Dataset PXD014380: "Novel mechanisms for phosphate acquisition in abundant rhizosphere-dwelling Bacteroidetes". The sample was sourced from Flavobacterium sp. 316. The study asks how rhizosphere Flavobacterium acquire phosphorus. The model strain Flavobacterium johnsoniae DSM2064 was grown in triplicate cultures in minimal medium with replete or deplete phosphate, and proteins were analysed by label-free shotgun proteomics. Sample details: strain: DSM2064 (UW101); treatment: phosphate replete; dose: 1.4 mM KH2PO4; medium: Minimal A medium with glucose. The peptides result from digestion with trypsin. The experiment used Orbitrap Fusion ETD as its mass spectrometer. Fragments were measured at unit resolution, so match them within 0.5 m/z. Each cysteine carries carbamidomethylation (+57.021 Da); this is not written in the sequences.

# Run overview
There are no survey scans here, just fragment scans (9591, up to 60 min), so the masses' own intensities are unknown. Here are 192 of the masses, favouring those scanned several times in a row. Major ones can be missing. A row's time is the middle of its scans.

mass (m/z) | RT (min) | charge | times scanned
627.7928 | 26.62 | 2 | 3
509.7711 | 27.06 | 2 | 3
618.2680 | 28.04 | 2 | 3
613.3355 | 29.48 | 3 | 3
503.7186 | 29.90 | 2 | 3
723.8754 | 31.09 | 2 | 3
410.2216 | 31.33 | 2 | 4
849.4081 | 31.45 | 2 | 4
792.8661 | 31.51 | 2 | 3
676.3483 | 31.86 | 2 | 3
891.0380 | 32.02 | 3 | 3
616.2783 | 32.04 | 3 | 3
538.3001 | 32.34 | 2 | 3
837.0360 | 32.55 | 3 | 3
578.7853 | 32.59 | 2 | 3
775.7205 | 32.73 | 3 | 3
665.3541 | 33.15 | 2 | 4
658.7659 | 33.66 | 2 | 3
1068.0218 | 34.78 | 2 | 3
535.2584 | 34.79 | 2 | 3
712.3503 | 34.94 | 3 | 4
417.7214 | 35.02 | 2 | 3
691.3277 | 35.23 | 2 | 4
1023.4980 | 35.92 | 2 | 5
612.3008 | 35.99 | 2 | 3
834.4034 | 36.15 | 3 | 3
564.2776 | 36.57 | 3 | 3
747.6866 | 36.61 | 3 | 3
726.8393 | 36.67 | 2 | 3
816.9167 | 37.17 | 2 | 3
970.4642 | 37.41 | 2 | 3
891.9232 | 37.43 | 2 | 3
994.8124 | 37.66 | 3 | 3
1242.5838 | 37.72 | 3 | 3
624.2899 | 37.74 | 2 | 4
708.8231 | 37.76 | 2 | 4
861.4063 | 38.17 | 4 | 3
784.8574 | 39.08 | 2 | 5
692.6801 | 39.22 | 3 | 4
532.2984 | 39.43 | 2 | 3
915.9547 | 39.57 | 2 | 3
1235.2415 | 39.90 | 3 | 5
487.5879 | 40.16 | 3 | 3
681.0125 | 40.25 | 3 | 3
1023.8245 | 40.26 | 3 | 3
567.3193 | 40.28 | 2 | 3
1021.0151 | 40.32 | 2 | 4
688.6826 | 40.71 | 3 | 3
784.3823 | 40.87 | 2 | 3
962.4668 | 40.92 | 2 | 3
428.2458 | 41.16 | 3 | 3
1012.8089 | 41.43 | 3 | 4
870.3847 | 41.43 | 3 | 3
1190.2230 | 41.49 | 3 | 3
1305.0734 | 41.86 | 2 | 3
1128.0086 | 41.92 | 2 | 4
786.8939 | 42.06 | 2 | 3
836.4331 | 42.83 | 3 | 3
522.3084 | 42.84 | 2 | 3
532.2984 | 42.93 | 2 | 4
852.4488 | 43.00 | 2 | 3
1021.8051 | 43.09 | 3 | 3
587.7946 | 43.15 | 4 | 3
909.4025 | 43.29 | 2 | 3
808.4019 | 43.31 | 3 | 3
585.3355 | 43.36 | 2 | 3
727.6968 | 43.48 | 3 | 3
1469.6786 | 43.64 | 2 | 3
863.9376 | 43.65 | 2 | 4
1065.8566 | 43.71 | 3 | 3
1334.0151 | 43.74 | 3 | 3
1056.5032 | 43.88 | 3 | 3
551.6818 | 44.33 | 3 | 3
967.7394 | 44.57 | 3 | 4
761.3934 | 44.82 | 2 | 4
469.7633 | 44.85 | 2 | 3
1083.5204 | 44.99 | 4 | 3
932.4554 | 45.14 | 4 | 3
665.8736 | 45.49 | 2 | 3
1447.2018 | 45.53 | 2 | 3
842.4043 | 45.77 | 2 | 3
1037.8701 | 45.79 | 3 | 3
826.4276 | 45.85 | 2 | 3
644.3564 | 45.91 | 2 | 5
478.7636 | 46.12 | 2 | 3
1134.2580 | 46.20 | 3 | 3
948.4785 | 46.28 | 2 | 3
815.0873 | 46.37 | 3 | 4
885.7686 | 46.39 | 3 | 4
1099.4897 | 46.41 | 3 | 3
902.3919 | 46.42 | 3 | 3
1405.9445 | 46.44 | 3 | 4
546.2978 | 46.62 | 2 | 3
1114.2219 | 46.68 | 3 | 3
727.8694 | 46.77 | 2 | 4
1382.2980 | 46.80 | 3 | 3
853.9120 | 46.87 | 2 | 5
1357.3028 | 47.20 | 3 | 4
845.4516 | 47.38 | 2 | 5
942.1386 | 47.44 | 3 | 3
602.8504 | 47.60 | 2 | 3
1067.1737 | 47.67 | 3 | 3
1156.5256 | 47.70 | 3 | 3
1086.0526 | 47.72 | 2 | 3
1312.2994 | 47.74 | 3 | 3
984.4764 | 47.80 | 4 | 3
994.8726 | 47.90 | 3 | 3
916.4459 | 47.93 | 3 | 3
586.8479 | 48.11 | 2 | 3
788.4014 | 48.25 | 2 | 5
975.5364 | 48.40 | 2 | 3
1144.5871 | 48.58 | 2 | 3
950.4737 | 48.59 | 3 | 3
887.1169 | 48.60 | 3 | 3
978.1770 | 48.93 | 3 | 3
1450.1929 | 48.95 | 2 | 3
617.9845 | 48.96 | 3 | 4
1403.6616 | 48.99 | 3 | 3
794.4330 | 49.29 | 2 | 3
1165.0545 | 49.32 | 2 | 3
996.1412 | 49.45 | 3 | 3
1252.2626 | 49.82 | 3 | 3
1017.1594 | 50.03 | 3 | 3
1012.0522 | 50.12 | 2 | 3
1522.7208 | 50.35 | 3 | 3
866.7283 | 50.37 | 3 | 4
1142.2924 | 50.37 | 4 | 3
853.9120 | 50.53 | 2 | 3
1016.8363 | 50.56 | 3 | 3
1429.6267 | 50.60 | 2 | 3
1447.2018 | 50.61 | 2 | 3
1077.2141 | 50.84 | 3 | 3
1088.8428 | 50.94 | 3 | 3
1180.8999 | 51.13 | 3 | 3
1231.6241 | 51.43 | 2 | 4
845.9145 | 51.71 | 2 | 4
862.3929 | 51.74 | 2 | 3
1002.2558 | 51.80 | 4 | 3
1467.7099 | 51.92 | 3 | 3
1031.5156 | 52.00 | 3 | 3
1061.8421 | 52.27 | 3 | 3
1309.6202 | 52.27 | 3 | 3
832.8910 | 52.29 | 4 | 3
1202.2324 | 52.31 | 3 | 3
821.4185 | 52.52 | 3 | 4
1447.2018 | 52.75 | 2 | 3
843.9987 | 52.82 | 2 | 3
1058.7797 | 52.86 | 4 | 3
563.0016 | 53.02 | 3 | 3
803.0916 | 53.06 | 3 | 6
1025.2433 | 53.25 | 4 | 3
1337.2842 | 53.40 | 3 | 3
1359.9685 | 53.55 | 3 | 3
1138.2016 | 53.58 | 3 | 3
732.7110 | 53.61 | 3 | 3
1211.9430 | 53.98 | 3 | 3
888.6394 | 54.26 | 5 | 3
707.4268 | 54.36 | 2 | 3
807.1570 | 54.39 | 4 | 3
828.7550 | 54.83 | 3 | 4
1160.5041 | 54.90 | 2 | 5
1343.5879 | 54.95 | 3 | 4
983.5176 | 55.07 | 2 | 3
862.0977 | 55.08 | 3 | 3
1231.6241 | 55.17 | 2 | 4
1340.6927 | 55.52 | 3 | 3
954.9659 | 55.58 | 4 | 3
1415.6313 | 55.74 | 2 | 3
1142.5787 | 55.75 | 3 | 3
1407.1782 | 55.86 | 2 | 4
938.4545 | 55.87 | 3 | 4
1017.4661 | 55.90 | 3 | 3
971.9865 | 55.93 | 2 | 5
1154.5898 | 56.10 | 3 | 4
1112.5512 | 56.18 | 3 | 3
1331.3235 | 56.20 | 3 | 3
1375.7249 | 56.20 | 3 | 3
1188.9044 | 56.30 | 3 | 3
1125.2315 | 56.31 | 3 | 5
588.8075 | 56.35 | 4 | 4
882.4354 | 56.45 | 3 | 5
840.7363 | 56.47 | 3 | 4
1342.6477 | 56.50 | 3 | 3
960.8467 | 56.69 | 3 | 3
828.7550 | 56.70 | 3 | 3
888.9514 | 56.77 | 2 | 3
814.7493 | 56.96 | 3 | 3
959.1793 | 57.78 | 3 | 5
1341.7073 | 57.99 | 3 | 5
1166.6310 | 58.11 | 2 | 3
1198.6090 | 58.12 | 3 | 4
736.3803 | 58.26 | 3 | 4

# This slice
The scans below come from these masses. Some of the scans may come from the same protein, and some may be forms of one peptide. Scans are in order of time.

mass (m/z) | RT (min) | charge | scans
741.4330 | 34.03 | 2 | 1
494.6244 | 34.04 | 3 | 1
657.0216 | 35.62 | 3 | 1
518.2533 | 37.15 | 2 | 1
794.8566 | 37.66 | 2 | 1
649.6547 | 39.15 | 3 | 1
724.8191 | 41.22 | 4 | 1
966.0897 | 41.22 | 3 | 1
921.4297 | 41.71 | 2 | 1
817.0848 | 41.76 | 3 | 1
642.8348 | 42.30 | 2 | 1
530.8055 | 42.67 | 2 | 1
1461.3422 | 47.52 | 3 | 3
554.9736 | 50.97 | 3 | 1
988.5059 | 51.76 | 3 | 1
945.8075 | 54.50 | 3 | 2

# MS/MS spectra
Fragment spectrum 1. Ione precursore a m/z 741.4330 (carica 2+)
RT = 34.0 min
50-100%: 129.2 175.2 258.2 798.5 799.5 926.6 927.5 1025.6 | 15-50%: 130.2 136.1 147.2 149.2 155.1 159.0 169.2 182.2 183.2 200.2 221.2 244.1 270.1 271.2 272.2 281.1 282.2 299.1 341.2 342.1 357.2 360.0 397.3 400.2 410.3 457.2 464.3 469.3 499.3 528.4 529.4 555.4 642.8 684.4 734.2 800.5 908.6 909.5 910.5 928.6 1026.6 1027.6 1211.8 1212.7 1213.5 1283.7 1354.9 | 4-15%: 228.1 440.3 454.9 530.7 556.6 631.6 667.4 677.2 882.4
Fragment ions:
ion	m/z
y1 +R	175.2
y7	798.5
y8 +Q	926.6
y9 +V	1025.6
y10 +W	1211.8
b2 +KA	200.2
b3 +A	271.2
b4 +W	457.2
b6 +VQ	684.4
y4-H2O	499.3
y8-H2O	908.6
b2-H2O	182.2
b4-NH3	440.3
b6-NH3	667.4
a5	528.4
imm W	159.0
y7 M+1	799.5
y9 M+1	1026.6
y10 M+1	1212.7
Suggested sequence: KAAWVQPALKVDR
Match confidence: 0.99
Source protein: Dihydroxy-acid dehydratase (ilvD, A0AAC9D341, Flavobacterium anhuiense)

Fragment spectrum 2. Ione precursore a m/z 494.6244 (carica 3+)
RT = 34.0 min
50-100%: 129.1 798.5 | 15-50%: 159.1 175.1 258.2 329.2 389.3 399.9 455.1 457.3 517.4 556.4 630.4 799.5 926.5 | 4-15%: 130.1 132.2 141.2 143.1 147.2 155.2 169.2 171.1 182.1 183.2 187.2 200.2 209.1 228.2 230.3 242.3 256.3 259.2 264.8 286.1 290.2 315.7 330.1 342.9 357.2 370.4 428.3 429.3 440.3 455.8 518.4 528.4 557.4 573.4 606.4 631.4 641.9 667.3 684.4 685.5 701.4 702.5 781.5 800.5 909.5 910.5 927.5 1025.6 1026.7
Same neutral mass as scan 1, in a different charge state and at about the same time. The peaks in common include that scan's b2, b4, b6, y1, y7, y8 and y9.
Fragment ions:
ion	m/z
y1 +R	175.1
y2 +D	290.2
y3 +V	389.3
y4 +K	517.4
y5 +L	630.4
y5 2+	315.7
y6 +A	701.4
y7 +P	798.5
y7 2+	399.9
y8 +Q	926.5
y9 +V	1025.6
y10 2+ +W	606.4
y11 2+ +A	641.9
b2 +KA	200.2
b4 +AW	457.3
b5 +V	556.4
b6 +Q	684.4
b7 +P	781.5
y8-NH3	909.5
b2-H2O	182.1
b2-NH3	183.2
b4-NH3	440.3
b6-NH3	667.3
a4	429.3
imm W	159.1
y4 M+1	518.4
b5 M+1	557.4
y5 M+1	631.4
b6 M+1	685.5
y6 M+1	702.5
y7 M+1	799.5
y8-NH3 M+1	910.5
y8 M+1	927.5
y9 M+1	1026.7
Suggested sequence: KAAWVQPALKVDR
Match confidence: 0.99
Source protein: Dihydroxy-acid dehydratase (ilvD, A0AAC9D341, Flavobacterium anhuiense)

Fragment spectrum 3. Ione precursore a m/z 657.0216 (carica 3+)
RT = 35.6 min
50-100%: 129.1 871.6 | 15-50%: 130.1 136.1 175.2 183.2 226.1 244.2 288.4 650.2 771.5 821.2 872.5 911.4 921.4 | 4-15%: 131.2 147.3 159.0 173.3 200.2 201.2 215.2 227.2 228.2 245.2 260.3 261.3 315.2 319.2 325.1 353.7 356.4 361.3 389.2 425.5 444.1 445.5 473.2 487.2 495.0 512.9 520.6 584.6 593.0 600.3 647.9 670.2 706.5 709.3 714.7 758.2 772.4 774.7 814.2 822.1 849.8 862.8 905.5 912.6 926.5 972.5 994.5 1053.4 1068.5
Fragment ions: no assignments
Suggested sequence: unassigned

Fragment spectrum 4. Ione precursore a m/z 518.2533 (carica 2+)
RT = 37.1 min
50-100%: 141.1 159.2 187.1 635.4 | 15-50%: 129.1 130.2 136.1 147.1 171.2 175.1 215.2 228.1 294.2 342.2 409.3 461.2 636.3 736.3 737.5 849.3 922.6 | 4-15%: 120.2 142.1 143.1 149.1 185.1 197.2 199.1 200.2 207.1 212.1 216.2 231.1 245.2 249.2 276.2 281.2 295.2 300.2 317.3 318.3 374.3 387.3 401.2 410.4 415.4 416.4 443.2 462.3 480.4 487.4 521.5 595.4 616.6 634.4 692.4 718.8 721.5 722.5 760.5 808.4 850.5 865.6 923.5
Fragment ions:
ion	m/z
y1 +K	147.1
y2 +F	294.2
y3 +D	409.3
y5 +PE	635.4
y5 2+	318.3
y6 +T	736.3
b2 +GE	187.1
b3 +I	300.2
b4 +T	401.2
y1-H2O	129.1
y2-H2O	276.2
b5-H2O	480.4
a2	159.2
imm F	120.2
y5 M+1	636.3
Suggested sequence: GEITPEDFK
Match confidence: 0.99
Source protein: Dihydroxy-acid dehydratase (ilvD, A0AAC9D341, Flavobacterium anhuiense)

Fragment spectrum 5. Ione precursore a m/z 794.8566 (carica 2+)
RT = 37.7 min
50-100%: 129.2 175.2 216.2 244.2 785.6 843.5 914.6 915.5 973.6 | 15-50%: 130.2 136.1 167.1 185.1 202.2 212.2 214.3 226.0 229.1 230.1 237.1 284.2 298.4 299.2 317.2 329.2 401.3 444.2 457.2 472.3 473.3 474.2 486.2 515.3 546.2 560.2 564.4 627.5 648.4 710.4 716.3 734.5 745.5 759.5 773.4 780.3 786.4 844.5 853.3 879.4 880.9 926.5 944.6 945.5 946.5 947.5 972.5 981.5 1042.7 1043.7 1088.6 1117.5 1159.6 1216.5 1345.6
Fragment ions:
ion	m/z
y2 +HK	284.2
y3 +C	444.2
y6 +TID	773.4
y8 +SI	973.6
y9 +D	1088.6
y10 +A	1159.6
y11 +G	1216.5
y12 +E	1345.6
b2 +GW	244.2
y1-H2O	129.2
a2	216.2
a5	473.3
a11	1117.5
parent-H2O 2+	785.6
Suggested sequence: GWEGADSITIDCHK
Match confidence: 0.99
Source protein: Glutamate or tyrosine decarboxylase (ddc, A0AAC9CYF5, Flavobacterium anhuiense)

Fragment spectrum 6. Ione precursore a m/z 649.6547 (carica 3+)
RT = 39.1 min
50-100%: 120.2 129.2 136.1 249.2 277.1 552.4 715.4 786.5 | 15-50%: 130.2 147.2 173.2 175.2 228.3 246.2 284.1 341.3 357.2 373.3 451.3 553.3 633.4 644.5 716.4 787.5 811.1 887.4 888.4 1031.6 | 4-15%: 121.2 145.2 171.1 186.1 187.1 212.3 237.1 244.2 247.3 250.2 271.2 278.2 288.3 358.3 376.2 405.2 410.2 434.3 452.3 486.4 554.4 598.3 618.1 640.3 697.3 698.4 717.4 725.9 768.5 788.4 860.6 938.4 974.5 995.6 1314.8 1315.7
Fragment ions:
ion	m/z
y1 +R	175.2
y2 +I	288.3
y3 +Y	451.3
y4 +T	552.4
y5 +Y	715.4
y6 +A	786.5
y8 +ST	974.5
y9 +G	1031.6
y12 +PGE	1314.8
b2 +FE	277.1
b3 +V	376.2
b5 +KE	633.4
y2-NH3	271.2
y3-NH3	434.3
y6-H2O	768.5
b4-H2O	486.4
a2	249.2
b13 2+ or y5-NH3	698.4
imm F	120.2
imm Y	136.1
y4 M+1	553.3
y5 M+1	716.4
y12 M+1	1315.7
Suggested sequence: FEVKEPGEGSTAYTYIR
Match confidence: 0.99
Source protein: Uncharacterized protein (NU08_0039, A0A444W4F6, Flavobacterium anhuiense)

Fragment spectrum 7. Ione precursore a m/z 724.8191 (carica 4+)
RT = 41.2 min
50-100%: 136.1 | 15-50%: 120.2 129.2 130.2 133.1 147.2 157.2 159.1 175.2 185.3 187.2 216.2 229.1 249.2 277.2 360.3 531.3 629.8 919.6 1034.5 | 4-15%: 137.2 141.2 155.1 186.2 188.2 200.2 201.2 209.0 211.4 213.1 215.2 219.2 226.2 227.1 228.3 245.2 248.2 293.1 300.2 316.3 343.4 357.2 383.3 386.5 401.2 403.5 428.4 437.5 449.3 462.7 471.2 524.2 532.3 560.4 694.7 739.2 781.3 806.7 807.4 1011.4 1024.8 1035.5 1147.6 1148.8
Fragment ions:
ion	m/z
y1 +K	147.2
y4 +ERV	531.3
y7 +LCD	919.6
y8 +D	1034.5
y9 +I	1147.6
b5	560.4
b7 +CS	807.4
y1-H2O	129.2
y2-NH3	229.1
b2-H2O	226.2
a2	216.2
imm F	120.2
imm Y	136.1
Suggested sequence: DKNTTCSCYESANFAIDLCDERVK
Match confidence: 0.99
Source protein: Uncharacterized protein (NU08_0039, A0A444W4F6, Flavobacterium anhuiense)

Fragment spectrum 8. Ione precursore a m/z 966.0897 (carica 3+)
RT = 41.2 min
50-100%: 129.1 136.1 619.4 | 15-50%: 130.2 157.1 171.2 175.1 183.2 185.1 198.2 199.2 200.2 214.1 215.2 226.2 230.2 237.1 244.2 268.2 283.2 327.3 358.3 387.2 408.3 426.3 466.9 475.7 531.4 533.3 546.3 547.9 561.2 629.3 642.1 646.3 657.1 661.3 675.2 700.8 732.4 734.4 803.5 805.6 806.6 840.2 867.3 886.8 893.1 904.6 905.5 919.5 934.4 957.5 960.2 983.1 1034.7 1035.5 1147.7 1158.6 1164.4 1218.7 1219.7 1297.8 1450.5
The same neutral mass as scan 7, at another charge and at about the same time. Shared peaks include that scan's y4, y7, y8 and y9.
Fragment ions:
ion	m/z
y4	531.4
y5 +D	646.3
y7 +LC	919.5
y8 +D	1034.7
y9 +I	1147.7
y10 +A	1218.7
b2 +DK	244.2
b3 +N	358.3
b4 2+ +T	230.2
b14 2+	840.2
y1-H2O	129.1
y5-NH3	629.3
b2-H2O	226.2
parent-H2O 3+	960.2
imm Y	136.1
Suggested sequence: DKNTTCSCYESANFAIDLCDERVK
Match confidence: 0.90
Source protein: Uncharacterized protein (NU08_0039, A0A444W4F6, Flavobacterium anhuiense)

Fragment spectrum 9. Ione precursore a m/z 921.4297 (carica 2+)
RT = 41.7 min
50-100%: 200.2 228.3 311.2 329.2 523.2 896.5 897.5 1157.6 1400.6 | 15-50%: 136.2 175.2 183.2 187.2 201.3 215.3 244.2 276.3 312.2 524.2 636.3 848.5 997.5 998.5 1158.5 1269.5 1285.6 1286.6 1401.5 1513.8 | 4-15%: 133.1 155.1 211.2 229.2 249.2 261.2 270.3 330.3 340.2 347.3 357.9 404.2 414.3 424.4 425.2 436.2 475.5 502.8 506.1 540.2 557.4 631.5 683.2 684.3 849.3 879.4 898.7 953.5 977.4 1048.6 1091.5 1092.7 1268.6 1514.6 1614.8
Fragment ions: no assignments
Suggested sequence: no confident match

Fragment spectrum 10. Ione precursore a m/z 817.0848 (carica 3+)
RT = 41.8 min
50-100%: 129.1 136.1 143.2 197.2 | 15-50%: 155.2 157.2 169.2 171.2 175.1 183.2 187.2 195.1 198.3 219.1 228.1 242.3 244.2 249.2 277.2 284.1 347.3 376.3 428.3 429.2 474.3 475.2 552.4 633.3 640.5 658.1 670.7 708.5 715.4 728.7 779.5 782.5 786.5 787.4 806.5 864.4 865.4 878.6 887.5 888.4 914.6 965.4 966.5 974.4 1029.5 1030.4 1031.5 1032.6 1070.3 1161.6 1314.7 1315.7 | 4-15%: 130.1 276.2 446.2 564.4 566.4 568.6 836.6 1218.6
Against scan 6, the neutral mass is about 502.29 Da heavier. Recurring here: scan 6's y1, y4, y5, y6, y9 and y12. Shifted by that mass: scan 6's b2 to 779.5 (b7 here), b3 to 878.6 (b8 here).
Fragment ions:
ion	m/z
y1 +R	175.1
y4 +TYI	552.4
y5 +Y	715.4
y6 +A	786.5
y7 +T	887.5
y9 +GS	1031.5
y12 +PGE	1314.7
y12 2+	658.1
b2 +AV	171.2
b3 +G	228.1
b7	779.5
b8 +V	878.6
b10 2+ +KE	568.6
y1-H2O	157.2
a2	143.2
b6-NH3 or b18 3+	633.3
y8 or y17 2+	974.4
imm Y	136.1
y6 M+1	787.4
y9 M+1	1032.6
y12 M+1	1315.7
Suggested sequence: AVGFKFEVKEPGEGSTAYTYIR
Match confidence: 0.99
Source protein: Uncharacterized protein (NU08_0039, A0A444W4F6, Flavobacterium anhuiense)

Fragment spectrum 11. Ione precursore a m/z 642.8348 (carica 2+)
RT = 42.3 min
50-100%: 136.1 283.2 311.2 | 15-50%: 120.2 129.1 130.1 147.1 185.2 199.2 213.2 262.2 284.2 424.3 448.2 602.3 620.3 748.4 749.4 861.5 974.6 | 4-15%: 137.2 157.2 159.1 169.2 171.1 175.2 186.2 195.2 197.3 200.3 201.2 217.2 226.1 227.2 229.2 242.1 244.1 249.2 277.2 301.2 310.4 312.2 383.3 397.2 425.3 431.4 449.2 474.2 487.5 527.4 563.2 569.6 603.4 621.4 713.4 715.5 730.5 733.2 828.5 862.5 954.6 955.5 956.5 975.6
Fragment ions:
ion	m/z
y1 +K	147.1
y2 +D	262.2
y3 +W	448.2
y4 +D	563.2
y5 +G	620.3
y6 +K	748.4
y7 +I	861.5
y8 +L	974.6
b2 +FY	311.2
b3 +L	424.3
y1-H2O	129.1
y2-H2O	244.1
y5-H2O	602.3
y6-H2O	730.5
y8-H2O	956.5
a2	283.2
imm Y	136.1
imm W	159.1
b3 M+1	425.3
y3 M+1	449.2
y5-H2O M+1	603.4
y5 M+1	621.4
y6 M+1	749.4
y7 M+1	862.5
y8 M+1	975.6
Suggested sequence: FYLIKGDWDK
Match confidence: 0.99
Source protein: SusD family protein (BB050_03802, A0AAC9D554, Flavobacterium anhuiense)

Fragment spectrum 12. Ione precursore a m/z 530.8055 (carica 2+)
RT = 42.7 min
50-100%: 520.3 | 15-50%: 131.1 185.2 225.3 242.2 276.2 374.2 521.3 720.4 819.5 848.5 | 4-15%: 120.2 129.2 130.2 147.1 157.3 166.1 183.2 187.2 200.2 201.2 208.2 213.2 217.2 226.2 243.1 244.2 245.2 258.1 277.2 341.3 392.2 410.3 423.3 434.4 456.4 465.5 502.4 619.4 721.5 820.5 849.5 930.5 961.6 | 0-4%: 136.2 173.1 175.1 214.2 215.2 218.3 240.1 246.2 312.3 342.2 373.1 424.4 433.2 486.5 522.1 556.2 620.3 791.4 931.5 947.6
Fragment ions:
ion	m/z
y1 +K	147.1
y2 +E	276.2
y3 +F	423.3
y4 +P	520.3
y5 +V	619.4
y6 +T	720.4
y7 +V	819.5
y7 2+	410.3
y8 +Q	947.6
b2 +IQ	242.2
b3 +V	341.3
y1-H2O	129.2
y2-H2O	258.1
y4-H2O	502.4
y8-NH3	930.5
y8-H2O 2+	465.5
b2-NH3	225.3
imm F	120.2
y4 M+1	521.3
y6 M+1	721.5
y7 M+1	820.5
y8-NH3 M+1	931.5
Suggested sequence: IQVTVPFEK
Match confidence: 0.99
Source protein: Putative auto-transporter adhesin head GIN domain-containing protein (BB050_03643, A0AAC9D344, Flavobacterium anhuiense)

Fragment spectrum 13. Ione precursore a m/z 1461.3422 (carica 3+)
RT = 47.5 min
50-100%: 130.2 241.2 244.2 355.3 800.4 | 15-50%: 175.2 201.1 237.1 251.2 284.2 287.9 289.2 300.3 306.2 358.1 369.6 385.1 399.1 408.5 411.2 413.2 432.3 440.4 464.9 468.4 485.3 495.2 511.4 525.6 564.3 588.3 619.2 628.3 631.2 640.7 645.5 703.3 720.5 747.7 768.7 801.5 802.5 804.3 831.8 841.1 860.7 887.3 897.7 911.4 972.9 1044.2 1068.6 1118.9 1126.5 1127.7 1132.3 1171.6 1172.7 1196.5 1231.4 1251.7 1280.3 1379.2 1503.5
Fragment ions: no assignments
Suggested sequence: none found

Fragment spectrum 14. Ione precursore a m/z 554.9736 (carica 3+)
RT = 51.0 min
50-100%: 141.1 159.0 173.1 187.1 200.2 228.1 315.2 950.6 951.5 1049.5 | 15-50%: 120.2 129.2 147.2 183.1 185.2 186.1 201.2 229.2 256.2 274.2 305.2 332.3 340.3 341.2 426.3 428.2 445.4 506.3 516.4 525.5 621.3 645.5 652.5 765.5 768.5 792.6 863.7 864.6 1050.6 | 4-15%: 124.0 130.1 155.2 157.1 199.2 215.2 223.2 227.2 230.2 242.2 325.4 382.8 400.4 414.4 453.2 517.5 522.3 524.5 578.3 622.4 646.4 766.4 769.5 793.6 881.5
Fragment ions:
ion	m/z
y1 +K	147.2
y3 +GK	332.3
y4 +L	445.4
y4 2+	223.2
y5 +A	516.4
y6 +E	645.5
y7 +F	792.6
y8 +A	863.7
y9 +S	950.6
y10 +V	1049.5
y10 2+	525.5
b2 +GE	187.1
b3 +S	274.2
y1-H2O	129.2
y3-NH3	315.2
b3-H2O	256.2
a2	159.0
imm F	120.2
y5 M+1	517.5
y6 M+1	646.4
y7 M+1	793.6
y9 M+1	951.5
y10 M+1	1050.6
Suggested sequence: GESLNIVSAFEALGKK
Match confidence: 0.99
Source protein: Dihydroxy-acid dehydratase (ilvD, A0AAC9D341, Flavobacterium anhuiense)

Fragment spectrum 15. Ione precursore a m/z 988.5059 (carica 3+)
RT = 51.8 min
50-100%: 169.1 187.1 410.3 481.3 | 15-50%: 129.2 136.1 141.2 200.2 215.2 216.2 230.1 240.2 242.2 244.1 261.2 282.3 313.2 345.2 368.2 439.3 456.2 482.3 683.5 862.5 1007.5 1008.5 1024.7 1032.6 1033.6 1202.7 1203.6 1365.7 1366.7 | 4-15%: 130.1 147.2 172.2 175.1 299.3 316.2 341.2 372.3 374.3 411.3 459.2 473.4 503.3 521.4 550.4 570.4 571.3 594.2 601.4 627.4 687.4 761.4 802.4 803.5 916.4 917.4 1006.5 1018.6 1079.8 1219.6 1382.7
Fragment ions:
ion	m/z
y1 +K	147.2
y4 +DLK	503.3
y6 +EE	761.4
y7 +T	862.5
y9 +GL	1032.6
y11 +GI	1202.7
y12 +Y	1365.7
y17 3+	627.4
y19 2+ +PA	1024.7
y25 3+	917.4
b2 +TI	215.2
b3 +T	316.2
b6 +QDQ	687.4
b8 +TQ	916.4
a2	187.1
y12 2+ or y19 3+	683.5
imm Y	136.1
y9 M+1	1033.6
y11 M+1	1203.6
y12 M+1	1366.7
Suggested sequence: TITQDQTQPAAQAMLYGIGLTEEDLKK
Match confidence: 0.90
Source protein: Dihydroxy-acid dehydratase (ilvD, A0AAC9D341, Flavobacterium anhuiense)

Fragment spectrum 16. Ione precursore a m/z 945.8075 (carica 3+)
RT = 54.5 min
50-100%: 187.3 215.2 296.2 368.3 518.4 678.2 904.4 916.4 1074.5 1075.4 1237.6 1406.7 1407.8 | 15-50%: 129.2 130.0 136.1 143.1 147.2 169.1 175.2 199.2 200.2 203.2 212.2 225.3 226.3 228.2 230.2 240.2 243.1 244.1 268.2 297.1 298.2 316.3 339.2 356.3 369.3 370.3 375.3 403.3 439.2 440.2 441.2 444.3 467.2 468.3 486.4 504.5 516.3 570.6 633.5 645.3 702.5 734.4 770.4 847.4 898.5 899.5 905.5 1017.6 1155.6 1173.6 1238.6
Compared with scan 15, the neutral mass is about 128.10 Da lighter. Shared peaks include that scan's b2, b3, b8 and y1. Moved by the same mass: scan 15's y4 to 375.3 (y3 here), y7 to 734.4 (y6 here), y9 to 904.4 (y8 here), y11 to 1074.5 (y10 here), y12 to 1237.6 (y11 here).
Fragment ions:
ion	m/z
y1 +K	147.2
y3 +DL	375.3
y6 +TEE	734.4
y7 +L	847.4
y8 +G	904.4
y9 +I	1017.6
y10 +G	1074.5
y11 +Y	1237.6
b2 +TI	215.2
b3 +T	316.3
b4 +Q	444.3
b8	916.4
b11 +PAA	1155.6
b13 2+ +QA	678.2
b8-H2O	898.5
y5 or b12-H2O 2+	633.5
imm Y	136.1
y8 M+1	905.5
y10 M+1	1075.4
y11 M+1	1238.6
Suggested sequence: TITQDQTQPAAQAMLYGIGLTEEDLK
Match confidence: 0.99
Source protein: Dihydroxy-acid dehydratase (ilvD, A0AAC9D341, Flavobacterium anhuiense)

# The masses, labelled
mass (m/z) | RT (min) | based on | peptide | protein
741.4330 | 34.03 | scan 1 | KAAWVQPALKVDR | ilvD
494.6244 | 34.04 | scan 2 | KAAWVQPALKVDR | ilvD
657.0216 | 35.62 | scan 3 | not assigned | -
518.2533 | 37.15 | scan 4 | GEITPEDFK | ilvD
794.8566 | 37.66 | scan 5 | GWEGADSITIDCHK | ddc
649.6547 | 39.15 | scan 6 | FEVKEPGEGSTAYTYIR | Uncharacterized protein (A0A444W4F6)
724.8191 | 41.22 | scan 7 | DKNTTCSCYESANFAIDLCDERVK | Uncharacterized protein (A0A444W4F6)
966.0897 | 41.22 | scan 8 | DKNTTCSCYESANFAIDLCDERVK | Uncharacterized protein (A0A444W4F6)
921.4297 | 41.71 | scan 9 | not assigned | -
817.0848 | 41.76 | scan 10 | AVGFKFEVKEPGEGSTAYTYIR | Uncharacterized protein (A0A444W4F6)
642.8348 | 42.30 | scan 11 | FYLIKGDWDK | SusD family protein (A0AAC9D554)
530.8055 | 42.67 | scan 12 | IQVTVPFEK | Putative auto-transporter adhesin head GIN domain-containing protein (A0AAC9D344)
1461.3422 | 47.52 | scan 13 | not assigned | -
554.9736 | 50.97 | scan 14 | GESLNIVSAFEALGKK | ilvD
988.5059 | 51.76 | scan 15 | TITQDQTQPAAQAMLYGIGLTEEDLKK | ilvD
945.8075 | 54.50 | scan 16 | TITQDQTQPAAQAMLYGIGLTEEDLK | ilvD

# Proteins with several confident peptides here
- Scans 1, 2, 4, 14, 15 and 16: 5 peptides of Dihydroxy-acid dehydratase (ilvD, A0AAC9D341, Flavobacterium anhuiense). These scans cover residues 9-35, 156-171, 174-182 and 524-536 of its 557 residues.
- Scans 6, 7, 8 and 10: 3 peptides of Uncharacterized protein (NU08_0039, A0A444W4F6, Flavobacterium anhuiense). These scans cover residues 56-77 and 135-158 of its 174 residues.